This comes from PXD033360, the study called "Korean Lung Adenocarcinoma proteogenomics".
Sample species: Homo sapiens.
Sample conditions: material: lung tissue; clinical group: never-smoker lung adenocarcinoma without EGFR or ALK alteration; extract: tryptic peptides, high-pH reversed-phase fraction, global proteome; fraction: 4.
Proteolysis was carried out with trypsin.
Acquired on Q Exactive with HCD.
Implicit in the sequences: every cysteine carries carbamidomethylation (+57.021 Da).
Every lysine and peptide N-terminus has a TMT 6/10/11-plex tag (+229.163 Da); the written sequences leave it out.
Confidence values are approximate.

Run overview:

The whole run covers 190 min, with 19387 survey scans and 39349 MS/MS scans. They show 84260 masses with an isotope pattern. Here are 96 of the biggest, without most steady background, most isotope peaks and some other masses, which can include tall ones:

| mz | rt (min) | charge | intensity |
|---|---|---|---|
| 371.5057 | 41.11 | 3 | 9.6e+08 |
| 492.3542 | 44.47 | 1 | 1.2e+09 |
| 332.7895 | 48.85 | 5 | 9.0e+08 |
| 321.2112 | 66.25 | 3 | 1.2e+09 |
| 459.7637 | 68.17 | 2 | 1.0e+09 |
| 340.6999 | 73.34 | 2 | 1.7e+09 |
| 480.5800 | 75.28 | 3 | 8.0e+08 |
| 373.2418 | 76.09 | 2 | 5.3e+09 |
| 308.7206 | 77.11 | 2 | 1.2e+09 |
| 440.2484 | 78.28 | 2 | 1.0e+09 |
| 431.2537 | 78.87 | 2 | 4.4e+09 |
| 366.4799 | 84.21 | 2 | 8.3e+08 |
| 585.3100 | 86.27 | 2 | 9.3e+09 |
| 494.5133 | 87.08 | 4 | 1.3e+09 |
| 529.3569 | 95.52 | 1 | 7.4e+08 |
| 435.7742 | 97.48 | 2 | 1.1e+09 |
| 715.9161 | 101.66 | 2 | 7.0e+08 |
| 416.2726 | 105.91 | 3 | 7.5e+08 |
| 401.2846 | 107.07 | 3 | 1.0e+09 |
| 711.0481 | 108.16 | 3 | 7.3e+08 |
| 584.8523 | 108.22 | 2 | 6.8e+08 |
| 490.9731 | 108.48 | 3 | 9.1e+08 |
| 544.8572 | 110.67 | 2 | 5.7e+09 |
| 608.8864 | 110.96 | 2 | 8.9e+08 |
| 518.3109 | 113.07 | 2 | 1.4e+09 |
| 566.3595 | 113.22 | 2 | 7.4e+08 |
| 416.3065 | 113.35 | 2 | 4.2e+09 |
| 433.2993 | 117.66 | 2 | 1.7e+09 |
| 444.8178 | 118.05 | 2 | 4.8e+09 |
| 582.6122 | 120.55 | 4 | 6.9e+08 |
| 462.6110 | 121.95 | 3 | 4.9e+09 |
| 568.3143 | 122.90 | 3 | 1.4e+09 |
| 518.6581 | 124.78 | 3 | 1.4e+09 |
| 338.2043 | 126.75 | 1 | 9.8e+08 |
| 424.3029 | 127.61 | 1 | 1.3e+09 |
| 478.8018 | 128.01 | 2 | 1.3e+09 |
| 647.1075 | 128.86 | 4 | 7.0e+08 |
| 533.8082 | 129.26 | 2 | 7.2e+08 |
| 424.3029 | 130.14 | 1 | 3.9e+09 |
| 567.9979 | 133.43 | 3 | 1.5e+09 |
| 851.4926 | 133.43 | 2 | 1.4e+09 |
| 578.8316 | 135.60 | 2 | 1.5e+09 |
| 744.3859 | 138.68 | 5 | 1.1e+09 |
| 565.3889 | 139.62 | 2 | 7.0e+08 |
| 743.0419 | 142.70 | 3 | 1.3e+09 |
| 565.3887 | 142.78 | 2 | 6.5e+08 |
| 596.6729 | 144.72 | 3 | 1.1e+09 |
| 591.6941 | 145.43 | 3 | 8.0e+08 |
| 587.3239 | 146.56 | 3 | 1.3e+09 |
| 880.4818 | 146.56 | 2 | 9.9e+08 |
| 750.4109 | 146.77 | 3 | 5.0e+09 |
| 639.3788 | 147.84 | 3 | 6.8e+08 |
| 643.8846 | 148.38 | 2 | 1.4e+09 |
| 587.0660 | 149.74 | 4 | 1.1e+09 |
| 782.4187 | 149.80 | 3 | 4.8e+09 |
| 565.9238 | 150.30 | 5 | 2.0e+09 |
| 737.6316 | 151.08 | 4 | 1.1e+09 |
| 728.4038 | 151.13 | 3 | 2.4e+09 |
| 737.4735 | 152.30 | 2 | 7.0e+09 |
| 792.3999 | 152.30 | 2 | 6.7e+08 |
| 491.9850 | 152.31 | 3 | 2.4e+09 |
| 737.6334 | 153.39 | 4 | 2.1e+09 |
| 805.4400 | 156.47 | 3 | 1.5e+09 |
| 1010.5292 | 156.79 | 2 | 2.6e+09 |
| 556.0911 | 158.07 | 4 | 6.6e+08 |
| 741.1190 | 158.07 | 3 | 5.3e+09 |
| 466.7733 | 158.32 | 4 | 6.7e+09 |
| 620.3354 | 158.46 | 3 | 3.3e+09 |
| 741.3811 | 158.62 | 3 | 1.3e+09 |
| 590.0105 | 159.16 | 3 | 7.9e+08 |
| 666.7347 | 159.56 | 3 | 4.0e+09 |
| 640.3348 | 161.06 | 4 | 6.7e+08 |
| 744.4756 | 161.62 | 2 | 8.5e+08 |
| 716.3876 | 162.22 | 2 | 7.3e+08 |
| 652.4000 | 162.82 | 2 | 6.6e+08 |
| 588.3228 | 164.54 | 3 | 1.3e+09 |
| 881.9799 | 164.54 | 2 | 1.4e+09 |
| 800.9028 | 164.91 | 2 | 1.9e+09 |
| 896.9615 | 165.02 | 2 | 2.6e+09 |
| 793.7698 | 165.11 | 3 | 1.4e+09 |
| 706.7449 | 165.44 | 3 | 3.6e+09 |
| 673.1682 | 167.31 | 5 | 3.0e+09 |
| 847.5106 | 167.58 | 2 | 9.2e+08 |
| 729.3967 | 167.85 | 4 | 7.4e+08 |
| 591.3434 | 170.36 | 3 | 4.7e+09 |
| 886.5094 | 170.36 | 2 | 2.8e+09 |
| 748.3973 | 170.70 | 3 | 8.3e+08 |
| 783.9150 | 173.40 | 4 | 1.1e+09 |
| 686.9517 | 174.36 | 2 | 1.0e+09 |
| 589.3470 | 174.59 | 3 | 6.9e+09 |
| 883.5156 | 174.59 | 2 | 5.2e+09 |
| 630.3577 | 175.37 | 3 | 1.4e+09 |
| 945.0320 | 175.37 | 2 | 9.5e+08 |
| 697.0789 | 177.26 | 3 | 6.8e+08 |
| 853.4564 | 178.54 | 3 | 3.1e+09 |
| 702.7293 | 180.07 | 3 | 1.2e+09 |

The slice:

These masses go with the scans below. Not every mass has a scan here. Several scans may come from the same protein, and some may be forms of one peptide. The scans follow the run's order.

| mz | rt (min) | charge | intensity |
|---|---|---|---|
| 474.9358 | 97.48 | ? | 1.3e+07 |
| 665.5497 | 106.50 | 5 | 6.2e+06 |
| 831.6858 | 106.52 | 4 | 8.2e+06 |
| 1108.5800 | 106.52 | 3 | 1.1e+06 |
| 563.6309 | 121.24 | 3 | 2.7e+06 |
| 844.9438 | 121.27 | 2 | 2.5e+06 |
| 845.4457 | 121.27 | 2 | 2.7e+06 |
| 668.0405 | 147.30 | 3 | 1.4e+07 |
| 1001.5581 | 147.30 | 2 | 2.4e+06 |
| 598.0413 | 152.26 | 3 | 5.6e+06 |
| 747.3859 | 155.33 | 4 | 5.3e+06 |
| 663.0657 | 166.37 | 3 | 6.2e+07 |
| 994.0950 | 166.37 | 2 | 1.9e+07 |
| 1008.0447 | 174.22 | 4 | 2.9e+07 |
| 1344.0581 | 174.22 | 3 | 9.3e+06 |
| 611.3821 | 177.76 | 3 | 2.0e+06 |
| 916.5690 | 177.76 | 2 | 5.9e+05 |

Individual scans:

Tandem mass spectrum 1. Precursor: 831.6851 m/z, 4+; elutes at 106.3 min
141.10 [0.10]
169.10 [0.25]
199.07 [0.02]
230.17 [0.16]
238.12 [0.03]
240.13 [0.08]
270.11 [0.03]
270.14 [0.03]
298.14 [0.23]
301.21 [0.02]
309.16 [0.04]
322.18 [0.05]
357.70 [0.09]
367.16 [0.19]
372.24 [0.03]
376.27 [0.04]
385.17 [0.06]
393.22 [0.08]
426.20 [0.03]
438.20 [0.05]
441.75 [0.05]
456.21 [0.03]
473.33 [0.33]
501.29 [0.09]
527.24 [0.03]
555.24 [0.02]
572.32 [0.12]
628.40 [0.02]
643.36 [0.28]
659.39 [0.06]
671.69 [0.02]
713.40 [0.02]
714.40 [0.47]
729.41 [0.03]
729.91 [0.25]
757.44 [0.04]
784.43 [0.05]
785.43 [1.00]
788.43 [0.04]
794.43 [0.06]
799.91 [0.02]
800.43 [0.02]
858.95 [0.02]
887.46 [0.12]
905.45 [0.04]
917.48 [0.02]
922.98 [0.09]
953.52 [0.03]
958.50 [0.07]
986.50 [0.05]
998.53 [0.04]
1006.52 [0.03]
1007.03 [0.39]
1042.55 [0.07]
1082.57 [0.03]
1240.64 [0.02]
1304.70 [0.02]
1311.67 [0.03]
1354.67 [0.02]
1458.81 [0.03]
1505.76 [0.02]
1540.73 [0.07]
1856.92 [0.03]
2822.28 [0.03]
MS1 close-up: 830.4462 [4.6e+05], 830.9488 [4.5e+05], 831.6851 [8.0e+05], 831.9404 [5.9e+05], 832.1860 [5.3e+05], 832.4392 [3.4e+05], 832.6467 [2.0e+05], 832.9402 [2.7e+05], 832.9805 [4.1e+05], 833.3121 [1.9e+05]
Peak labels:
* 141.10 = int AP-CO
* 169.10 = int AP
* 230.17 = cleaved tag
* 240.13 = int AAP
* 298.14 = int PAE
* 301.21 = b1
* 372.24 = b2
* 376.27 = y1
* 385.17 = int PAES
* 426.20 = int PAAGE
* 456.21 = int PAESA
* 473.33 = y2
* 501.29 = b3
* 527.24 = int PAESAA
* 555.24 = int PAAGEE
* 572.32 = b4
* 643.36 = b5
* 659.39 = y4
* 671.69 = y15^3+
* 714.40 = b6
* 729.91 = y9^2+
* 757.44 = a7
* 785.43 = b7
* 788.43 = y5
* 794.43 = y10^2+
* 858.95 = y11^2+
* 887.46 = y12^2+
* 917.48 = y6
* 922.98 = y13^2+
* 953.52 = b9
* 958.50 = y14^2+
* 1007.03 = y15^2+
* 1042.55 = y16^2+
* 1082.57 = b10
* 1240.64 = b12
* 1311.67 = b13
* 1458.81 = y9
Best candidate: AAEAAAAPAESAAPAAGEEPSKEEGEPK (99%)
Source protein: Brain acid soluble protein 1 (BASP1, P80723)

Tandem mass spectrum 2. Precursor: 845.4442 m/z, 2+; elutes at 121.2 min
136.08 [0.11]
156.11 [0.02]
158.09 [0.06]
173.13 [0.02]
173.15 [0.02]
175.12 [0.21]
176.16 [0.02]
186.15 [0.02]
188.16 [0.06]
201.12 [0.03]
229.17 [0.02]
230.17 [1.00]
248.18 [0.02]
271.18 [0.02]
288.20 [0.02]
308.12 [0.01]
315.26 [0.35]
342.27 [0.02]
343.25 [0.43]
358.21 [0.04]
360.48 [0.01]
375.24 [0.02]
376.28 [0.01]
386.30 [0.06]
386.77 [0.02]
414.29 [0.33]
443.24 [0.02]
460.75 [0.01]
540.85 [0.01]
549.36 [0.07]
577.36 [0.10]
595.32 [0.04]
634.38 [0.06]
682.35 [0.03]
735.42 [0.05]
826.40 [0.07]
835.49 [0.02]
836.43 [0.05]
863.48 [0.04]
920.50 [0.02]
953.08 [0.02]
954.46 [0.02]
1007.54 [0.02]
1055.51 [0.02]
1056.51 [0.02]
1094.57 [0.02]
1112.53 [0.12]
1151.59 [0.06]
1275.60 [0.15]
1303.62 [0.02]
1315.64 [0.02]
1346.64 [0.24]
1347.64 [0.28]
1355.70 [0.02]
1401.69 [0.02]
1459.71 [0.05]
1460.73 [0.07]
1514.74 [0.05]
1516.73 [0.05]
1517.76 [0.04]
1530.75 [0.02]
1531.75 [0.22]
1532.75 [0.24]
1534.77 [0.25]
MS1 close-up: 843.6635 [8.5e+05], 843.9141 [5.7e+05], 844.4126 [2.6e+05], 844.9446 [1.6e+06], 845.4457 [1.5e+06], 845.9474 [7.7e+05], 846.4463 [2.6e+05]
Peak labels:
* 136.08 = immonium Y
* 158.09 = y1-NH3
* 173.13 = int SL-CO
* 175.12 = y1
* 201.12 = int SL
* 230.17 = cleaved tag
* 271.18 = y2-NH3
* 288.20 = y2
* 308.12 = int SGY
* 315.26 = a1
* 343.25 = b1
* 358.21 = y3-NH3
* 375.24 = y3
* 386.30 = a2
* 414.29 = b2
* 549.36 = a3
* 577.36 = b3
* 595.32 = y5
* 634.38 = b4
* 682.35 = y6
* 735.42 = b5
* 826.40 = y8
* 836.43 = parent-NH3^2+
* 863.48 = b6
* 920.50 = b7
* 954.46 = y9
* 1007.54 = b8
* 1055.51 = y10
* 1056.51 = y10 M+1
* 1094.57 = b9
* 1112.53 = y11
* 1151.59 = b10
* 1275.60 = y12
* 1346.64 = y13
* 1347.64 = y13 M+1
* 1401.69 = b12
Best candidate: IAYGTQGSSGYSLR picked at isotope +1 (99%)
Source protein: Plasma kallikrein (KLKB1, P03952)

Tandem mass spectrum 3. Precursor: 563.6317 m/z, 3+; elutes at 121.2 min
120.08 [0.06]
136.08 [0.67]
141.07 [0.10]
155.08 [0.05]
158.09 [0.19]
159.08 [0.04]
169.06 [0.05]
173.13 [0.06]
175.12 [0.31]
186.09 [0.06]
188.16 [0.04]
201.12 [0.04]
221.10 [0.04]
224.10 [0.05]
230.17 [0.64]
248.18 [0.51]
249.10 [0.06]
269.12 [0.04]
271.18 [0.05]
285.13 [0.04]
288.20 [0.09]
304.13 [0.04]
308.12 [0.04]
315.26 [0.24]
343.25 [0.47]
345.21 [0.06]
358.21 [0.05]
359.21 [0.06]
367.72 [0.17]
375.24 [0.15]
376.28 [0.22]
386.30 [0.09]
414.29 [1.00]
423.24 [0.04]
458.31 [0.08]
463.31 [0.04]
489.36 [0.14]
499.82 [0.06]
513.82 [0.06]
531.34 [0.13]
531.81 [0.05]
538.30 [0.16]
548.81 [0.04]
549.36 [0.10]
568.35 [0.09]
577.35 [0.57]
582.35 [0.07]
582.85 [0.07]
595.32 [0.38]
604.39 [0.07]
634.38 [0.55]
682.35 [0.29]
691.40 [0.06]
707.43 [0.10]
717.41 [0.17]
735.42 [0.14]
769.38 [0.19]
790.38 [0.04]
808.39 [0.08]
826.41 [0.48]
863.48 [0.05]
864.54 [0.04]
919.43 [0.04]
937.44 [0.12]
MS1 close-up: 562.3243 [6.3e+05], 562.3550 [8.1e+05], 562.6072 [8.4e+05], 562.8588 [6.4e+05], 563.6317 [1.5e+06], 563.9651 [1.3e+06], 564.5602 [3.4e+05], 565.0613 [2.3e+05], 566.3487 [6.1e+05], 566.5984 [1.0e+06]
Peak labels:
* 136.08 = immonium Y
* 141.07 = int GT-H2O
* 158.09 = y1-NH3
* 159.08 = int GT
* 173.13 = int SL-CO
* 175.12 = y1
* 186.09 = int QG
* 201.12 = int SL
* 230.17 = cleaved tag
* 271.18 = y2-NH3
* 288.20 = y2
* 308.12 = int SGY
* 315.26 = a1
* 343.25 = b1
* 358.21 = y3-NH3
* 375.24 = y3
* 386.30 = a2
* 414.29 = b2
* 538.30 = y4
* 549.36 = a3
* 577.35 = b3
* 595.32 = y5
* 634.38 = b4
* 682.35 = y6
* 707.43 = a5
* 717.41 = b5-H2O
* 735.42 = b5
* 769.38 = y7
* 808.39 = y8-H2O
* 826.41 = y8
* 863.48 = b6
* 937.44 = y9-NH3
Best candidate: IAYGTQGSSGYSLR (99%)
Source protein: Plasma kallikrein (KLKB1, P03952)

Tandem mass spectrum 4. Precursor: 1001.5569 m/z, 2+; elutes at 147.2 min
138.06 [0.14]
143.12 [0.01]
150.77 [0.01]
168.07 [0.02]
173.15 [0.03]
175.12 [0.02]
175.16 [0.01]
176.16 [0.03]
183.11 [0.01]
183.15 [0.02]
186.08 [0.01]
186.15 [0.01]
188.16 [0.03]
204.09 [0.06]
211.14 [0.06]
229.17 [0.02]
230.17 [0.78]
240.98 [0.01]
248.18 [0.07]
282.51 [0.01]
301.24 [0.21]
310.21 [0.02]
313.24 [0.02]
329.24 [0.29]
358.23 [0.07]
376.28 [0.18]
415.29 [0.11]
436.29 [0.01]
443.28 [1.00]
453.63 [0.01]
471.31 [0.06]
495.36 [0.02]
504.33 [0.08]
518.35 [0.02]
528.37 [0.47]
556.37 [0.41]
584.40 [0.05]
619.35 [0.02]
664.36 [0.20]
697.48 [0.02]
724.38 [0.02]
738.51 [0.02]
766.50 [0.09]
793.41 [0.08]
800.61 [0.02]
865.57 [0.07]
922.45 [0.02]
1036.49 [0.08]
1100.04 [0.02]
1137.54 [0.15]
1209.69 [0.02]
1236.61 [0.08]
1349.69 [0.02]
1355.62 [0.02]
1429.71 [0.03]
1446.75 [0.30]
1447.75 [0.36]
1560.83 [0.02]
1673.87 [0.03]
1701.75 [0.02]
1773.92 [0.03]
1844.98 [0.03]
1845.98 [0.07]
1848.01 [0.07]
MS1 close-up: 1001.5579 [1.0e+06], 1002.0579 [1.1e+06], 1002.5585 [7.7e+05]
Peak labels:
* 183.15 = int IP-CO
* 211.14 = int IP
* 230.17 = cleaved tag
* 301.24 = a1
* 310.21 = int PLV
* 329.24 = b1
* 376.28 = y1
* 415.29 = a2
* 443.28 = b2
* 504.33 = y2
* 528.37 = a3
* 556.37 = b3
* 664.36 = y3
* 738.51 = a5
* 766.50 = b5
* 793.41 = y4
* 865.57 = b6
* 922.45 = y5
* 1036.49 = y6
* 1137.54 = y7
* 1209.69 = b9
* 1236.61 = y8
* 1349.69 = y9
* 1429.71 = y10-NH3
* 1446.75 = y10
* 1447.75 = y10 M+1
* 1673.87 = y12
Best candidate: VNIPLVTNEECQK (99%)
Source protein: Plasma kallikrein (KLKB1, P03952)

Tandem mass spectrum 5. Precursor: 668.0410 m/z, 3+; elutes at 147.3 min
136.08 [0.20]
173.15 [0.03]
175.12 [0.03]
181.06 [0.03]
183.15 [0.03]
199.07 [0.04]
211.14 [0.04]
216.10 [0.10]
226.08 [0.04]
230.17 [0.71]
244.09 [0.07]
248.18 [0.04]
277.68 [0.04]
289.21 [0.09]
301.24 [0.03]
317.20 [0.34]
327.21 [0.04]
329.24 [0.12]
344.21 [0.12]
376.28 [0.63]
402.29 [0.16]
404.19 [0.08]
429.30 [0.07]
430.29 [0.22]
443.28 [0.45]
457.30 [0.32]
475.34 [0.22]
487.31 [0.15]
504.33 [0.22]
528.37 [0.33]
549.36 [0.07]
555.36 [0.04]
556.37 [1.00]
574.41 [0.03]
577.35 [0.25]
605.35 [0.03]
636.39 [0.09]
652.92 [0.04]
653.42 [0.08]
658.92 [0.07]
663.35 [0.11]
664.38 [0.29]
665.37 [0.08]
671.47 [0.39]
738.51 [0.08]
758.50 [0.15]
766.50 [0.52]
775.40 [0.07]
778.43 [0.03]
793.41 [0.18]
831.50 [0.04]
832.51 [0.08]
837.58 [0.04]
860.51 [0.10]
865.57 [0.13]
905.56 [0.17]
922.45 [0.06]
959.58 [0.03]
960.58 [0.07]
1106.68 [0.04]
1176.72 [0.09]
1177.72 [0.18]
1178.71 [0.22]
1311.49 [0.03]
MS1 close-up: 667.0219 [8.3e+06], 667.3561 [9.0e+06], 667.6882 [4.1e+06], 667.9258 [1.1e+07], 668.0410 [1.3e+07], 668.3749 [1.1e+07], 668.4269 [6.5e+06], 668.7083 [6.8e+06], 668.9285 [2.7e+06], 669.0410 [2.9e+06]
Same neutral mass as scan 4, in a different charge state and at about the same time. The peaks in common include scan 4's b2, b3, b5, b6, y1, y2, y4 and y5.
Peak labels:
* 183.15 = int IP-CO
* 211.14 = int IP
* 216.10 = int TN
* 226.08 = int NE-H2O
* 230.17 = cleaved tag
* 244.09 = int NE
* 301.24 = a1
* 329.24 = b1
* 376.28 = y1
* 443.28 = b2
* 487.31 = y2-NH3
* 504.33 = y2
* 528.37 = a3
* 556.37 = b3
* 636.39 = b4-NH3
* 653.42 = b4
* 738.51 = a5
* 766.50 = b5
* 775.40 = y4-H2O
* 793.41 = y4
* 837.58 = a6
* 865.57 = b6
* 922.45 = y5
Best candidate: VNIPLVTNEECQK (99%)
Source protein: Plasma kallikrein (KLKB1, P03952)
Likely interfering peptide: SIFSPVVK (2+, m/z 667.93): b2 430.29, y2 475.34, y3 574.41, b3 577.35, y4 671.47, y5 758.50, b6 860.51, y6 905.56, b7 959.58

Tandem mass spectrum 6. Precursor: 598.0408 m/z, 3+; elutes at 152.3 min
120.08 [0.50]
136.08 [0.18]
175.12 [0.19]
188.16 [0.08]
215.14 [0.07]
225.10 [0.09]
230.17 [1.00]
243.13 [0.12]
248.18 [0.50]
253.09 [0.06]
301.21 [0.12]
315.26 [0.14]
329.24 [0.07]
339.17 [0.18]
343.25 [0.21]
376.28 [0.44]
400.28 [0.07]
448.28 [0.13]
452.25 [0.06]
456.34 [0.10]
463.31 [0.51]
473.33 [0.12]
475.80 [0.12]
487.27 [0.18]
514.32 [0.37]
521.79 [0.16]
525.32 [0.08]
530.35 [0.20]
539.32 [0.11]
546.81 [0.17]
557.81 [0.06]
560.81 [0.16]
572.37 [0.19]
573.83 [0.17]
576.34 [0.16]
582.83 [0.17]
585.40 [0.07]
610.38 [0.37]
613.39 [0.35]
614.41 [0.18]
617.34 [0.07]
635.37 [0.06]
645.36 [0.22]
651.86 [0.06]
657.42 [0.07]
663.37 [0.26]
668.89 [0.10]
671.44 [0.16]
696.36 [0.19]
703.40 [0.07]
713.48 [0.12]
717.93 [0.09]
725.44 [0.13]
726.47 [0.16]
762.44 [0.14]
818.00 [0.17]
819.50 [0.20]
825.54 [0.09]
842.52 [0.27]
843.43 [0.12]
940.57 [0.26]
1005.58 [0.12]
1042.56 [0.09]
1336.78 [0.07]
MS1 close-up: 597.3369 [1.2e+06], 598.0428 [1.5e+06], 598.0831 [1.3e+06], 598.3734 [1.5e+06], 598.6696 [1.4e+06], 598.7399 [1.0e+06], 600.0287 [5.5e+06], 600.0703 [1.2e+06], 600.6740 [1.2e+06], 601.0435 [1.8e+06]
Peak labels:
* 136.08 = immonium Y
* 230.17 = cleaved tag
* 315.26 = a1
* 343.25 = b1
* 376.28 = y1
* 456.34 = b2
* 475.80 = y6^2+
* 572.37 = y3-NH3
* 614.41 = b4
* 668.89 = y10^2+
* 671.44 = y4-NH3
* 713.48 = b5
* 725.44 = y11^2+
* 842.52 = b6
* 1005.58 = b7
* 1336.78 = y10
Best candidate: LLTGVEYVVGRK (99%)
Source protein: Nibrin (NBN, O60934)

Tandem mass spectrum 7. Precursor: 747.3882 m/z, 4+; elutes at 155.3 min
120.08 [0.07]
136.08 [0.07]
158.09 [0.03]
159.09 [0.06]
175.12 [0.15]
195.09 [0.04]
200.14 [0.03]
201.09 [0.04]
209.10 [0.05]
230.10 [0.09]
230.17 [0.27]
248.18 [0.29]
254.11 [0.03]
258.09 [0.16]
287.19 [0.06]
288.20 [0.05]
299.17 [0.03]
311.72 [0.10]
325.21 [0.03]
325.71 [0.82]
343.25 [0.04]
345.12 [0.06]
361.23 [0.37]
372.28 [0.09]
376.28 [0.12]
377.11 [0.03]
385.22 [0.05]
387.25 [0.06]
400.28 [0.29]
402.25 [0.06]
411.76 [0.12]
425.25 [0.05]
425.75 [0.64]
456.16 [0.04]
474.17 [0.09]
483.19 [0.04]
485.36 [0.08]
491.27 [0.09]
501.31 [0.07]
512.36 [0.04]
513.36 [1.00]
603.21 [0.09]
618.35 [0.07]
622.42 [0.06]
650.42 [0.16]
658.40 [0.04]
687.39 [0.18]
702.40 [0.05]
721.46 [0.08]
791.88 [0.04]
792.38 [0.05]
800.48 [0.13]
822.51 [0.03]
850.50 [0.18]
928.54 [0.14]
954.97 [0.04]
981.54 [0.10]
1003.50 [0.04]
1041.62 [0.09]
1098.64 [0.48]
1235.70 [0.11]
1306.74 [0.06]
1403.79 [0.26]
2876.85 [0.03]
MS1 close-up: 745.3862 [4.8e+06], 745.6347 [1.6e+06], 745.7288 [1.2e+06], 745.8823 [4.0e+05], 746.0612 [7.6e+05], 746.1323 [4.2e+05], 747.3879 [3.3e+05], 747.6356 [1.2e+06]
Peak labels:
* 158.09 = y1-NH3
* 159.09 = immonium W
* 175.12 = y1
* 195.09 = int HG
* 201.09 = int AE
* 209.10 = int HA
* 230.10 = int PC-CO
* 230.17 = cleaved tag
* 258.09 = int PC
* 287.19 = b1
* 288.20 = y2
* 299.17 = int GLQ
* 325.71 = b4^2+
* 345.12 = int PCS
* 361.23 = b5^2+
* 372.28 = a2
* 377.11 = int CSE
* 385.22 = y3-NH3
* 400.28 = b2
* 402.25 = y3
* 425.75 = b6^2+
* 474.17 = int PCSE
* 485.36 = a3
* 491.27 = b7^2+
* 501.31 = y4
* 513.36 = b3
* 603.21 = int PCSEE
* 618.35 = y10^2+
* 622.42 = a4
* 650.42 = b4
* 687.39 = y5
* 702.40 = y12^2+
* 721.46 = b5
* 792.38 = b12^2+
* 800.48 = y6
* 822.51 = a6
* 850.50 = b6
* 928.54 = y7
* 954.97 = y16^2+
* 981.54 = b7
* 1003.50 = y17^2+
* 1041.62 = y8
* 1098.64 = y9
* 1235.70 = y10
* 1306.74 = y11
* 1403.79 = y12
Best candidate: GILHAEMPCSEEPAHGLQLWVNLR (99%)
Source protein: Pirin (PIR, O00625)

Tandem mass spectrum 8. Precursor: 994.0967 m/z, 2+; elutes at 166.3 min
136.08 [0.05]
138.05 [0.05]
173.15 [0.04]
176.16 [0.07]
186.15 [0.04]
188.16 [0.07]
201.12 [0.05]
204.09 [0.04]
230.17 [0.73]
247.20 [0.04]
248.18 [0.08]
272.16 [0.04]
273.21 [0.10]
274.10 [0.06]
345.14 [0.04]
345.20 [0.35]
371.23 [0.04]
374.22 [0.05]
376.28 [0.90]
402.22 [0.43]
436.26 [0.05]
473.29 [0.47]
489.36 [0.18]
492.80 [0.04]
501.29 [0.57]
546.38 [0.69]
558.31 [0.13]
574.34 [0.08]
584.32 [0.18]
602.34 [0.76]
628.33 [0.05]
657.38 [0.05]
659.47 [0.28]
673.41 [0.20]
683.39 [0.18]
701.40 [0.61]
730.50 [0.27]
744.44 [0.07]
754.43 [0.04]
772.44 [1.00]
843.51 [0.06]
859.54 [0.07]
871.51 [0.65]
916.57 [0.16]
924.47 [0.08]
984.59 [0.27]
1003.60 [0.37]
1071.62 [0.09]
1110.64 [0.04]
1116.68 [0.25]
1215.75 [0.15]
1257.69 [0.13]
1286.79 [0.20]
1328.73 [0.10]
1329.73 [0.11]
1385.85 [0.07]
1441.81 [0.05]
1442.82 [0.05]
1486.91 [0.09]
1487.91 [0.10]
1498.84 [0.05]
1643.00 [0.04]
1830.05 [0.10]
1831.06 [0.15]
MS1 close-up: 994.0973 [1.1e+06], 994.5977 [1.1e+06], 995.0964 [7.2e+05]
Peak labels:
* 201.12 = int VT
* 230.17 = cleaved tag
* 272.16 = int TVA
* 274.10 = int SGE
* 345.14 = int SGEA
* 345.20 = b1
* 371.23 = int VTVA
* 374.22 = a2
* 376.28 = y1
* 402.22 = b2
* 473.29 = a3
* 489.36 = y2
* 501.29 = b3
* 546.38 = y3
* 574.34 = a4
* 584.32 = b4-H2O
* 602.34 = b4
* 659.47 = y4
* 673.41 = a5
* 683.39 = b5-H2O
* 701.40 = b5
* 730.50 = y5
* 744.44 = a6
* 754.43 = b6-H2O
* 772.44 = b6
* 843.51 = a7
* 859.54 = y6
* 871.51 = b7
* 916.57 = y7
* 984.59 = b8
* 1003.60 = y8
* 1071.62 = b9
* 1110.64 = b10-H2O
* 1116.68 = y9
* 1215.75 = y10
* 1257.69 = b11
* 1286.79 = y11
* 1328.73 = b12
* 1329.73 = b12 M+1
* 1385.85 = y12
* 1441.81 = b13
* 1442.82 = b13 M+1
* 1486.91 = y13
* 1487.91 = y13 M+1
* 1498.84 = b14
* 1643.00 = y15
Best candidate: DGVTVAVISGEALGIK (99%)
Source protein: Pirin (PIR, O00625)

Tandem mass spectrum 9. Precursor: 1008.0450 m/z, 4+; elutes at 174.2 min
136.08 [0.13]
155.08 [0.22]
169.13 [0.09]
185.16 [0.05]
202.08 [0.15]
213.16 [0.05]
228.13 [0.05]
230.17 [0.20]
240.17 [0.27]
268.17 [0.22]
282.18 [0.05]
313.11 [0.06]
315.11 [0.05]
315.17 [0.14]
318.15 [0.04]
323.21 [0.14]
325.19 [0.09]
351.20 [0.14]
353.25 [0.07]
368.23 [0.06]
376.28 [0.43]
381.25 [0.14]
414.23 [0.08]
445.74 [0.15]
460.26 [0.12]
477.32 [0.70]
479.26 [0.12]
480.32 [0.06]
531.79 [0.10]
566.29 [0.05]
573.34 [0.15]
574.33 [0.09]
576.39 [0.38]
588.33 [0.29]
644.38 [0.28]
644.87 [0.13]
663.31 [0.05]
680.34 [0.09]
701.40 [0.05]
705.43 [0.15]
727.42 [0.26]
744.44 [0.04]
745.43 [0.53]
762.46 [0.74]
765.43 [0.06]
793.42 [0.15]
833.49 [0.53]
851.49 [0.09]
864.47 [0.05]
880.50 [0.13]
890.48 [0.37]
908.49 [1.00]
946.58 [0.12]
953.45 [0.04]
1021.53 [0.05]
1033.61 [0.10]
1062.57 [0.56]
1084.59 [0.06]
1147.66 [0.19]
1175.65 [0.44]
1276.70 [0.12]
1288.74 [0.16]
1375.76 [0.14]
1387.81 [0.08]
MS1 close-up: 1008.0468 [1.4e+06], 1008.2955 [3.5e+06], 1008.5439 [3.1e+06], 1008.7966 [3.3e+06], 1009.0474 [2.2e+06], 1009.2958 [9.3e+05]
Peak labels:
* 136.08 = immonium Y
* 155.08 = int PG
* 185.16 = int IV-CO
* 202.08 = int SN
* 213.16 = int IV
* 228.13 = int NI
* 230.17 = cleaved tag
* 268.17 = int PGI
* 315.11 = int CPG
* 315.17 = int SNI
* 318.15 = int YPG
* 325.19 = int PVQ
* 351.20 = int PGPV
* 376.28 = y1
* 381.25 = int PGII
* 414.23 = int IVSN
* 460.26 = b2
* 477.32 = y2
* 479.26 = int PGPVQ
* 480.32 = int PGIIV
* 566.29 = int PGPVQS
* 573.34 = b3
* 574.33 = y9^2+
* 576.39 = y3
* 644.38 = b4
* 705.43 = y4
* 727.42 = b5-H2O
* 744.44 = y5-H2O
* 745.43 = b5
* 762.46 = y5
* 833.49 = y6
* 880.50 = a6
* 890.48 = b6-H2O
* 908.49 = b6
* 946.58 = y7
* 1033.61 = y8
* 1062.57 = b8
* 1084.59 = y19^2+
* 1147.66 = y9
* 1175.65 = b9
* 1276.70 = y10
* 1288.74 = b10
* 1375.76 = y11
* 1387.81 = b11
Best candidate: TELATYPGIIVSNICPGPVQSNIVENSLAGEVTK (99%)
Source protein: Dehydrogenase/reductase SDR family member 7 (DHRS7, Q9Y394)

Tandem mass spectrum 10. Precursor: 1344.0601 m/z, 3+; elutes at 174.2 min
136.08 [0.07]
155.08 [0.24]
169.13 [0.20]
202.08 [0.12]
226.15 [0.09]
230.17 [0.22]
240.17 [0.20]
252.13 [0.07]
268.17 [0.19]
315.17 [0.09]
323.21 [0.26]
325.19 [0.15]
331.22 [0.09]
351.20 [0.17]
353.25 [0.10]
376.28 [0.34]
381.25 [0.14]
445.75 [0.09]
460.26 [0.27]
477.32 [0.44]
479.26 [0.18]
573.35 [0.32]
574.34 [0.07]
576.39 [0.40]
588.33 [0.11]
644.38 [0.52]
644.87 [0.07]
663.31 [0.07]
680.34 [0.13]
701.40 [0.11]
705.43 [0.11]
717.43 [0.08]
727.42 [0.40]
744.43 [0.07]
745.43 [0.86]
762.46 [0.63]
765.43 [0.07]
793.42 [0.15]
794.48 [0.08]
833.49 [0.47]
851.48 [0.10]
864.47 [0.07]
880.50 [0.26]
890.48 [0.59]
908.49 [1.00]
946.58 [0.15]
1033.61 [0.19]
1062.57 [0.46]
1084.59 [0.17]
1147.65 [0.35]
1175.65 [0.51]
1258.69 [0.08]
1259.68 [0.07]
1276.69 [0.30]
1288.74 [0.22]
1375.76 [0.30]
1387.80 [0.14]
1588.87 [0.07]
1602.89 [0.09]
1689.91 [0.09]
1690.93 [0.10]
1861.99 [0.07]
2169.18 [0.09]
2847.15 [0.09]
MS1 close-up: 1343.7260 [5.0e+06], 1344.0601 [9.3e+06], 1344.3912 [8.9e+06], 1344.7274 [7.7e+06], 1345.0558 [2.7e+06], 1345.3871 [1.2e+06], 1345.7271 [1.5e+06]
Peak labels:
* 136.08 = immonium Y
* 155.08 = int PG
* 202.08 = int SN
* 230.17 = cleaved tag
* 252.13 = int PGP
* 268.17 = int PGI
* 315.17 = int SNI
* 325.19 = int PVQ
* 331.22 = b1
* 351.20 = int PGPV
* 376.28 = y1
* 381.25 = int PGII
* 460.26 = b2
* 477.32 = y2
* 479.26 = int PGPVQ
* 573.35 = b3
* 574.34 = y9^2+
* 576.39 = y3
* 644.38 = b4
* 705.43 = y4
* 717.43 = a5
* 727.42 = b5-H2O
* 745.43 = b5
* 762.46 = y5
* 833.49 = y6
* 880.50 = a6
* 890.48 = b6-H2O
* 908.49 = b6
* 946.58 = y7
* 1033.61 = y8
* 1062.57 = b8
* 1084.59 = y19^2+
* 1147.65 = y9
* 1175.65 = b9
* 1258.69 = y10-H2O
* 1259.68 = y10-NH3
* 1276.69 = y10
* 1288.74 = b10
* 1375.76 = y11
* 1387.80 = b11
* 1588.87 = b13
* 1602.89 = y13
* 1689.91 = y14
* 1690.93 = y14 M+1
* 1861.99 = b15
Best candidate: TELATYPGIIVSNICPGPVQSNIVENSLAGEVTK picked at isotope +1 (99%)
Source protein: Dehydrogenase/reductase SDR family member 7 (DHRS7, Q9Y394)

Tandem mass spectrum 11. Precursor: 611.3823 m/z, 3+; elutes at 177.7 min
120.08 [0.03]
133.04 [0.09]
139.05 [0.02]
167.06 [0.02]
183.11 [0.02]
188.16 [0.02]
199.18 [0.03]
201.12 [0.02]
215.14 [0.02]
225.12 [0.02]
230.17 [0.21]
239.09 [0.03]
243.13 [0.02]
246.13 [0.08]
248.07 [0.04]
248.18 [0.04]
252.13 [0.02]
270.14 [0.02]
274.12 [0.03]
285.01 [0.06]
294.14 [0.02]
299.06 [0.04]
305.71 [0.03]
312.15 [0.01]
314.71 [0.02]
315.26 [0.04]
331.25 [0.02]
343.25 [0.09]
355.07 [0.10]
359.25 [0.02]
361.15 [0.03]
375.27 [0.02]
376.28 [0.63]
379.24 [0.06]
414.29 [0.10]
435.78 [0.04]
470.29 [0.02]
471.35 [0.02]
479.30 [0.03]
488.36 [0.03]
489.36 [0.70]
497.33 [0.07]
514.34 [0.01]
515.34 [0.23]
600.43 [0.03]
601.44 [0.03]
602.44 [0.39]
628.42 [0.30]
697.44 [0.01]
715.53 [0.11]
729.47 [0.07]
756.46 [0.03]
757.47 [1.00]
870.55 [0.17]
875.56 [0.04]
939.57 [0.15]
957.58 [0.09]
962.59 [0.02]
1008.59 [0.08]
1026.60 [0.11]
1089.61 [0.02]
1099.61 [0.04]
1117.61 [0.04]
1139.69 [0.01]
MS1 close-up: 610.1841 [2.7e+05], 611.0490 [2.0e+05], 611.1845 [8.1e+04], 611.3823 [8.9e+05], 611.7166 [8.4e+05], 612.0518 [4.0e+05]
Peak labels:
* 133.04 = immonium C(cam)
* 183.11 = int LS-H2O
* 201.12 = int LS
* 215.14 = int TL
* 225.12 = int LE-H2O
* 230.17 = cleaved tag
* 243.13 = int LE
* 246.13 = int CL-CO
* 248.07 = int SC
* 274.12 = int CL
* 315.26 = a1
* 343.25 = b1
* 359.25 = y1-NH3
* 361.15 = int LSC
* 376.28 = y1
* 414.29 = b2
* 471.35 = y2-H2O
* 489.36 = y2
* 497.33 = b3-H2O
* 515.34 = b3
* 600.43 = a4
* 602.44 = y3
* 628.42 = b4
* 715.53 = y4
* 729.47 = a5
* 757.47 = b5
* 870.55 = b6
* 875.56 = y5
* 939.57 = b7-H2O
* 957.58 = b7
* 962.59 = y6
* 1099.61 = b8-H2O
* 1117.61 = b8
Best candidate: LATLELSCLLLK (99%)
Source protein: Protein CLEC16A (CLEC16A, Q2KHT3)

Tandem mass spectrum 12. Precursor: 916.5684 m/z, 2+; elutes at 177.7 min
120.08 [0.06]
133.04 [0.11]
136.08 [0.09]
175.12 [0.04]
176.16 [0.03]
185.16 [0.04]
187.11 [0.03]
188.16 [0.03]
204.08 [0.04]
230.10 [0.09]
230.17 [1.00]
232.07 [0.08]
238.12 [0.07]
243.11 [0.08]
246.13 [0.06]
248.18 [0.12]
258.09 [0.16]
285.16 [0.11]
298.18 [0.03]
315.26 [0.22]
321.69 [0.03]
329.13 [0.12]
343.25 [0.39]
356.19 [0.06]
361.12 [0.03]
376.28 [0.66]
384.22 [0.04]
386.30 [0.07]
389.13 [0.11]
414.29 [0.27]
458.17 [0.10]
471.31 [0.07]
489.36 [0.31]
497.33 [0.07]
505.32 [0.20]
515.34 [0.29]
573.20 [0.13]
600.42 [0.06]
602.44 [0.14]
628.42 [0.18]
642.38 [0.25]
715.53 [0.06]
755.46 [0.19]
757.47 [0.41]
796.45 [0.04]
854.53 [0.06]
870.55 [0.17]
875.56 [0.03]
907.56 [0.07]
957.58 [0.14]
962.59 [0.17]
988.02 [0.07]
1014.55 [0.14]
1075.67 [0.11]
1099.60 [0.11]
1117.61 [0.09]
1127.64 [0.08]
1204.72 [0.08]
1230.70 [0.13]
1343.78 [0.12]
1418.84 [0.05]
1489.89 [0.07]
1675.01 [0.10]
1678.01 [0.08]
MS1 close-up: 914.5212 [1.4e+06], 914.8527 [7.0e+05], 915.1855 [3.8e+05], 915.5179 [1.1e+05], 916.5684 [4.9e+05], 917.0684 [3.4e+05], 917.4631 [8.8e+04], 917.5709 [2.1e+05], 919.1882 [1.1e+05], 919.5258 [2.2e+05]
The same neutral mass as scan 11, at another charge and at about the same time. Shared peaks include scan 11's b7, b8, y1, y2, y3, y4, y5 and y6.
Peak labels:
* 133.04 = immonium C(cam)
* 230.17 = cleaved tag
* 315.26 = a1
* 343.25 = b1
* 376.28 = y1
* 386.30 = a2
* 414.29 = b2
* 489.36 = y2
* 497.33 = b3-H2O
* 515.34 = b3
* 600.42 = a4
* 602.44 = y3
* 628.42 = b4
* 715.53 = y4
* 757.47 = b5
* 870.55 = b6
* 875.56 = y5
* 907.56 = parent-H2O^2+
* 957.58 = b7
* 962.59 = y6
* 1075.67 = y7
* 1099.60 = b8-H2O
* 1117.61 = b8
* 1204.72 = y8
* 1230.70 = b9
* 1343.78 = b10
* 1418.84 = y10
* 1489.89 = y11
Best candidate: LATLELSCLLLK (99%)
Source protein: Protein CLEC16A (CLEC16A, Q2KHT3)

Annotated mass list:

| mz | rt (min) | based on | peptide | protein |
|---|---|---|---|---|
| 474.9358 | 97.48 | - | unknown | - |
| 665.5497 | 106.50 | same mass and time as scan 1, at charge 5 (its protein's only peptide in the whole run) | AAEAAAAPAESAAPAAGEEPSKEEGEPK | BASP1 (rests on one peptide) |
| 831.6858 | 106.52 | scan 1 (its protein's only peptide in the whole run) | AAEAAAAPAESAAPAAGEEPSKEEGEPK | BASP1 (rests on one peptide) |
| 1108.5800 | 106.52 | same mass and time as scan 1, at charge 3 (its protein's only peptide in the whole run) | AAEAAAAPAESAAPAAGEEPSKEEGEPK | BASP1 (rests on one peptide) |
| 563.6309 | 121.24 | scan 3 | IAYGTQGSSGYSLR | KLKB1 |
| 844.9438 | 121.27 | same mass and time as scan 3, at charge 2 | IAYGTQGSSGYSLR | KLKB1 |
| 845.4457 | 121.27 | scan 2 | IAYGTQGSSGYSLR picked at isotope +1 | KLKB1 |
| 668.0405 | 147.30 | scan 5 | VNIPLVTNEECQK | KLKB1 |
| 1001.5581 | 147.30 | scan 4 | VNIPLVTNEECQK | KLKB1 |
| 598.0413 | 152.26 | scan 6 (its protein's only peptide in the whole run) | LLTGVEYVVGRK | NBN (rests on one peptide) |
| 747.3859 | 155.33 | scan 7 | GILHAEMPCSEEPAHGLQLWVNLR | PIR |
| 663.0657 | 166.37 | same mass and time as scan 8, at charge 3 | DGVTVAVISGEALGIK | PIR |
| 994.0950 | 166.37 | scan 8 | DGVTVAVISGEALGIK | PIR |
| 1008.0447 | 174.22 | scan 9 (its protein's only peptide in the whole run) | TELATYPGIIVSNICPGPVQSNIVENSLAGEVTK | DHRS7 (rests on one peptide) |
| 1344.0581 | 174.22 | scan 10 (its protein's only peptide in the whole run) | TELATYPGIIVSNICPGPVQSNIVENSLAGEVTK picked at isotope +1 | DHRS7 (rests on one peptide) |
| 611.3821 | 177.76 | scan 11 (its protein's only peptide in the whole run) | LATLELSCLLLK | CLEC16A (rests on one peptide) |
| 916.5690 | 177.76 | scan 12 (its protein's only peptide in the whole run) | LATLELSCLLLK | CLEC16A (rests on one peptide) |

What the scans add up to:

- Scans 2, 3, 4 and 5: 2 peptides of Plasma kallikrein (KLKB1, P03952). These scans cover residues 360-373 and 538-550 of its 638 residues.
- Scans 7 and 8: 2 peptides of Pirin (PIR, O00625). These scans cover residues 98-121 and 145-160 of its 290 residues.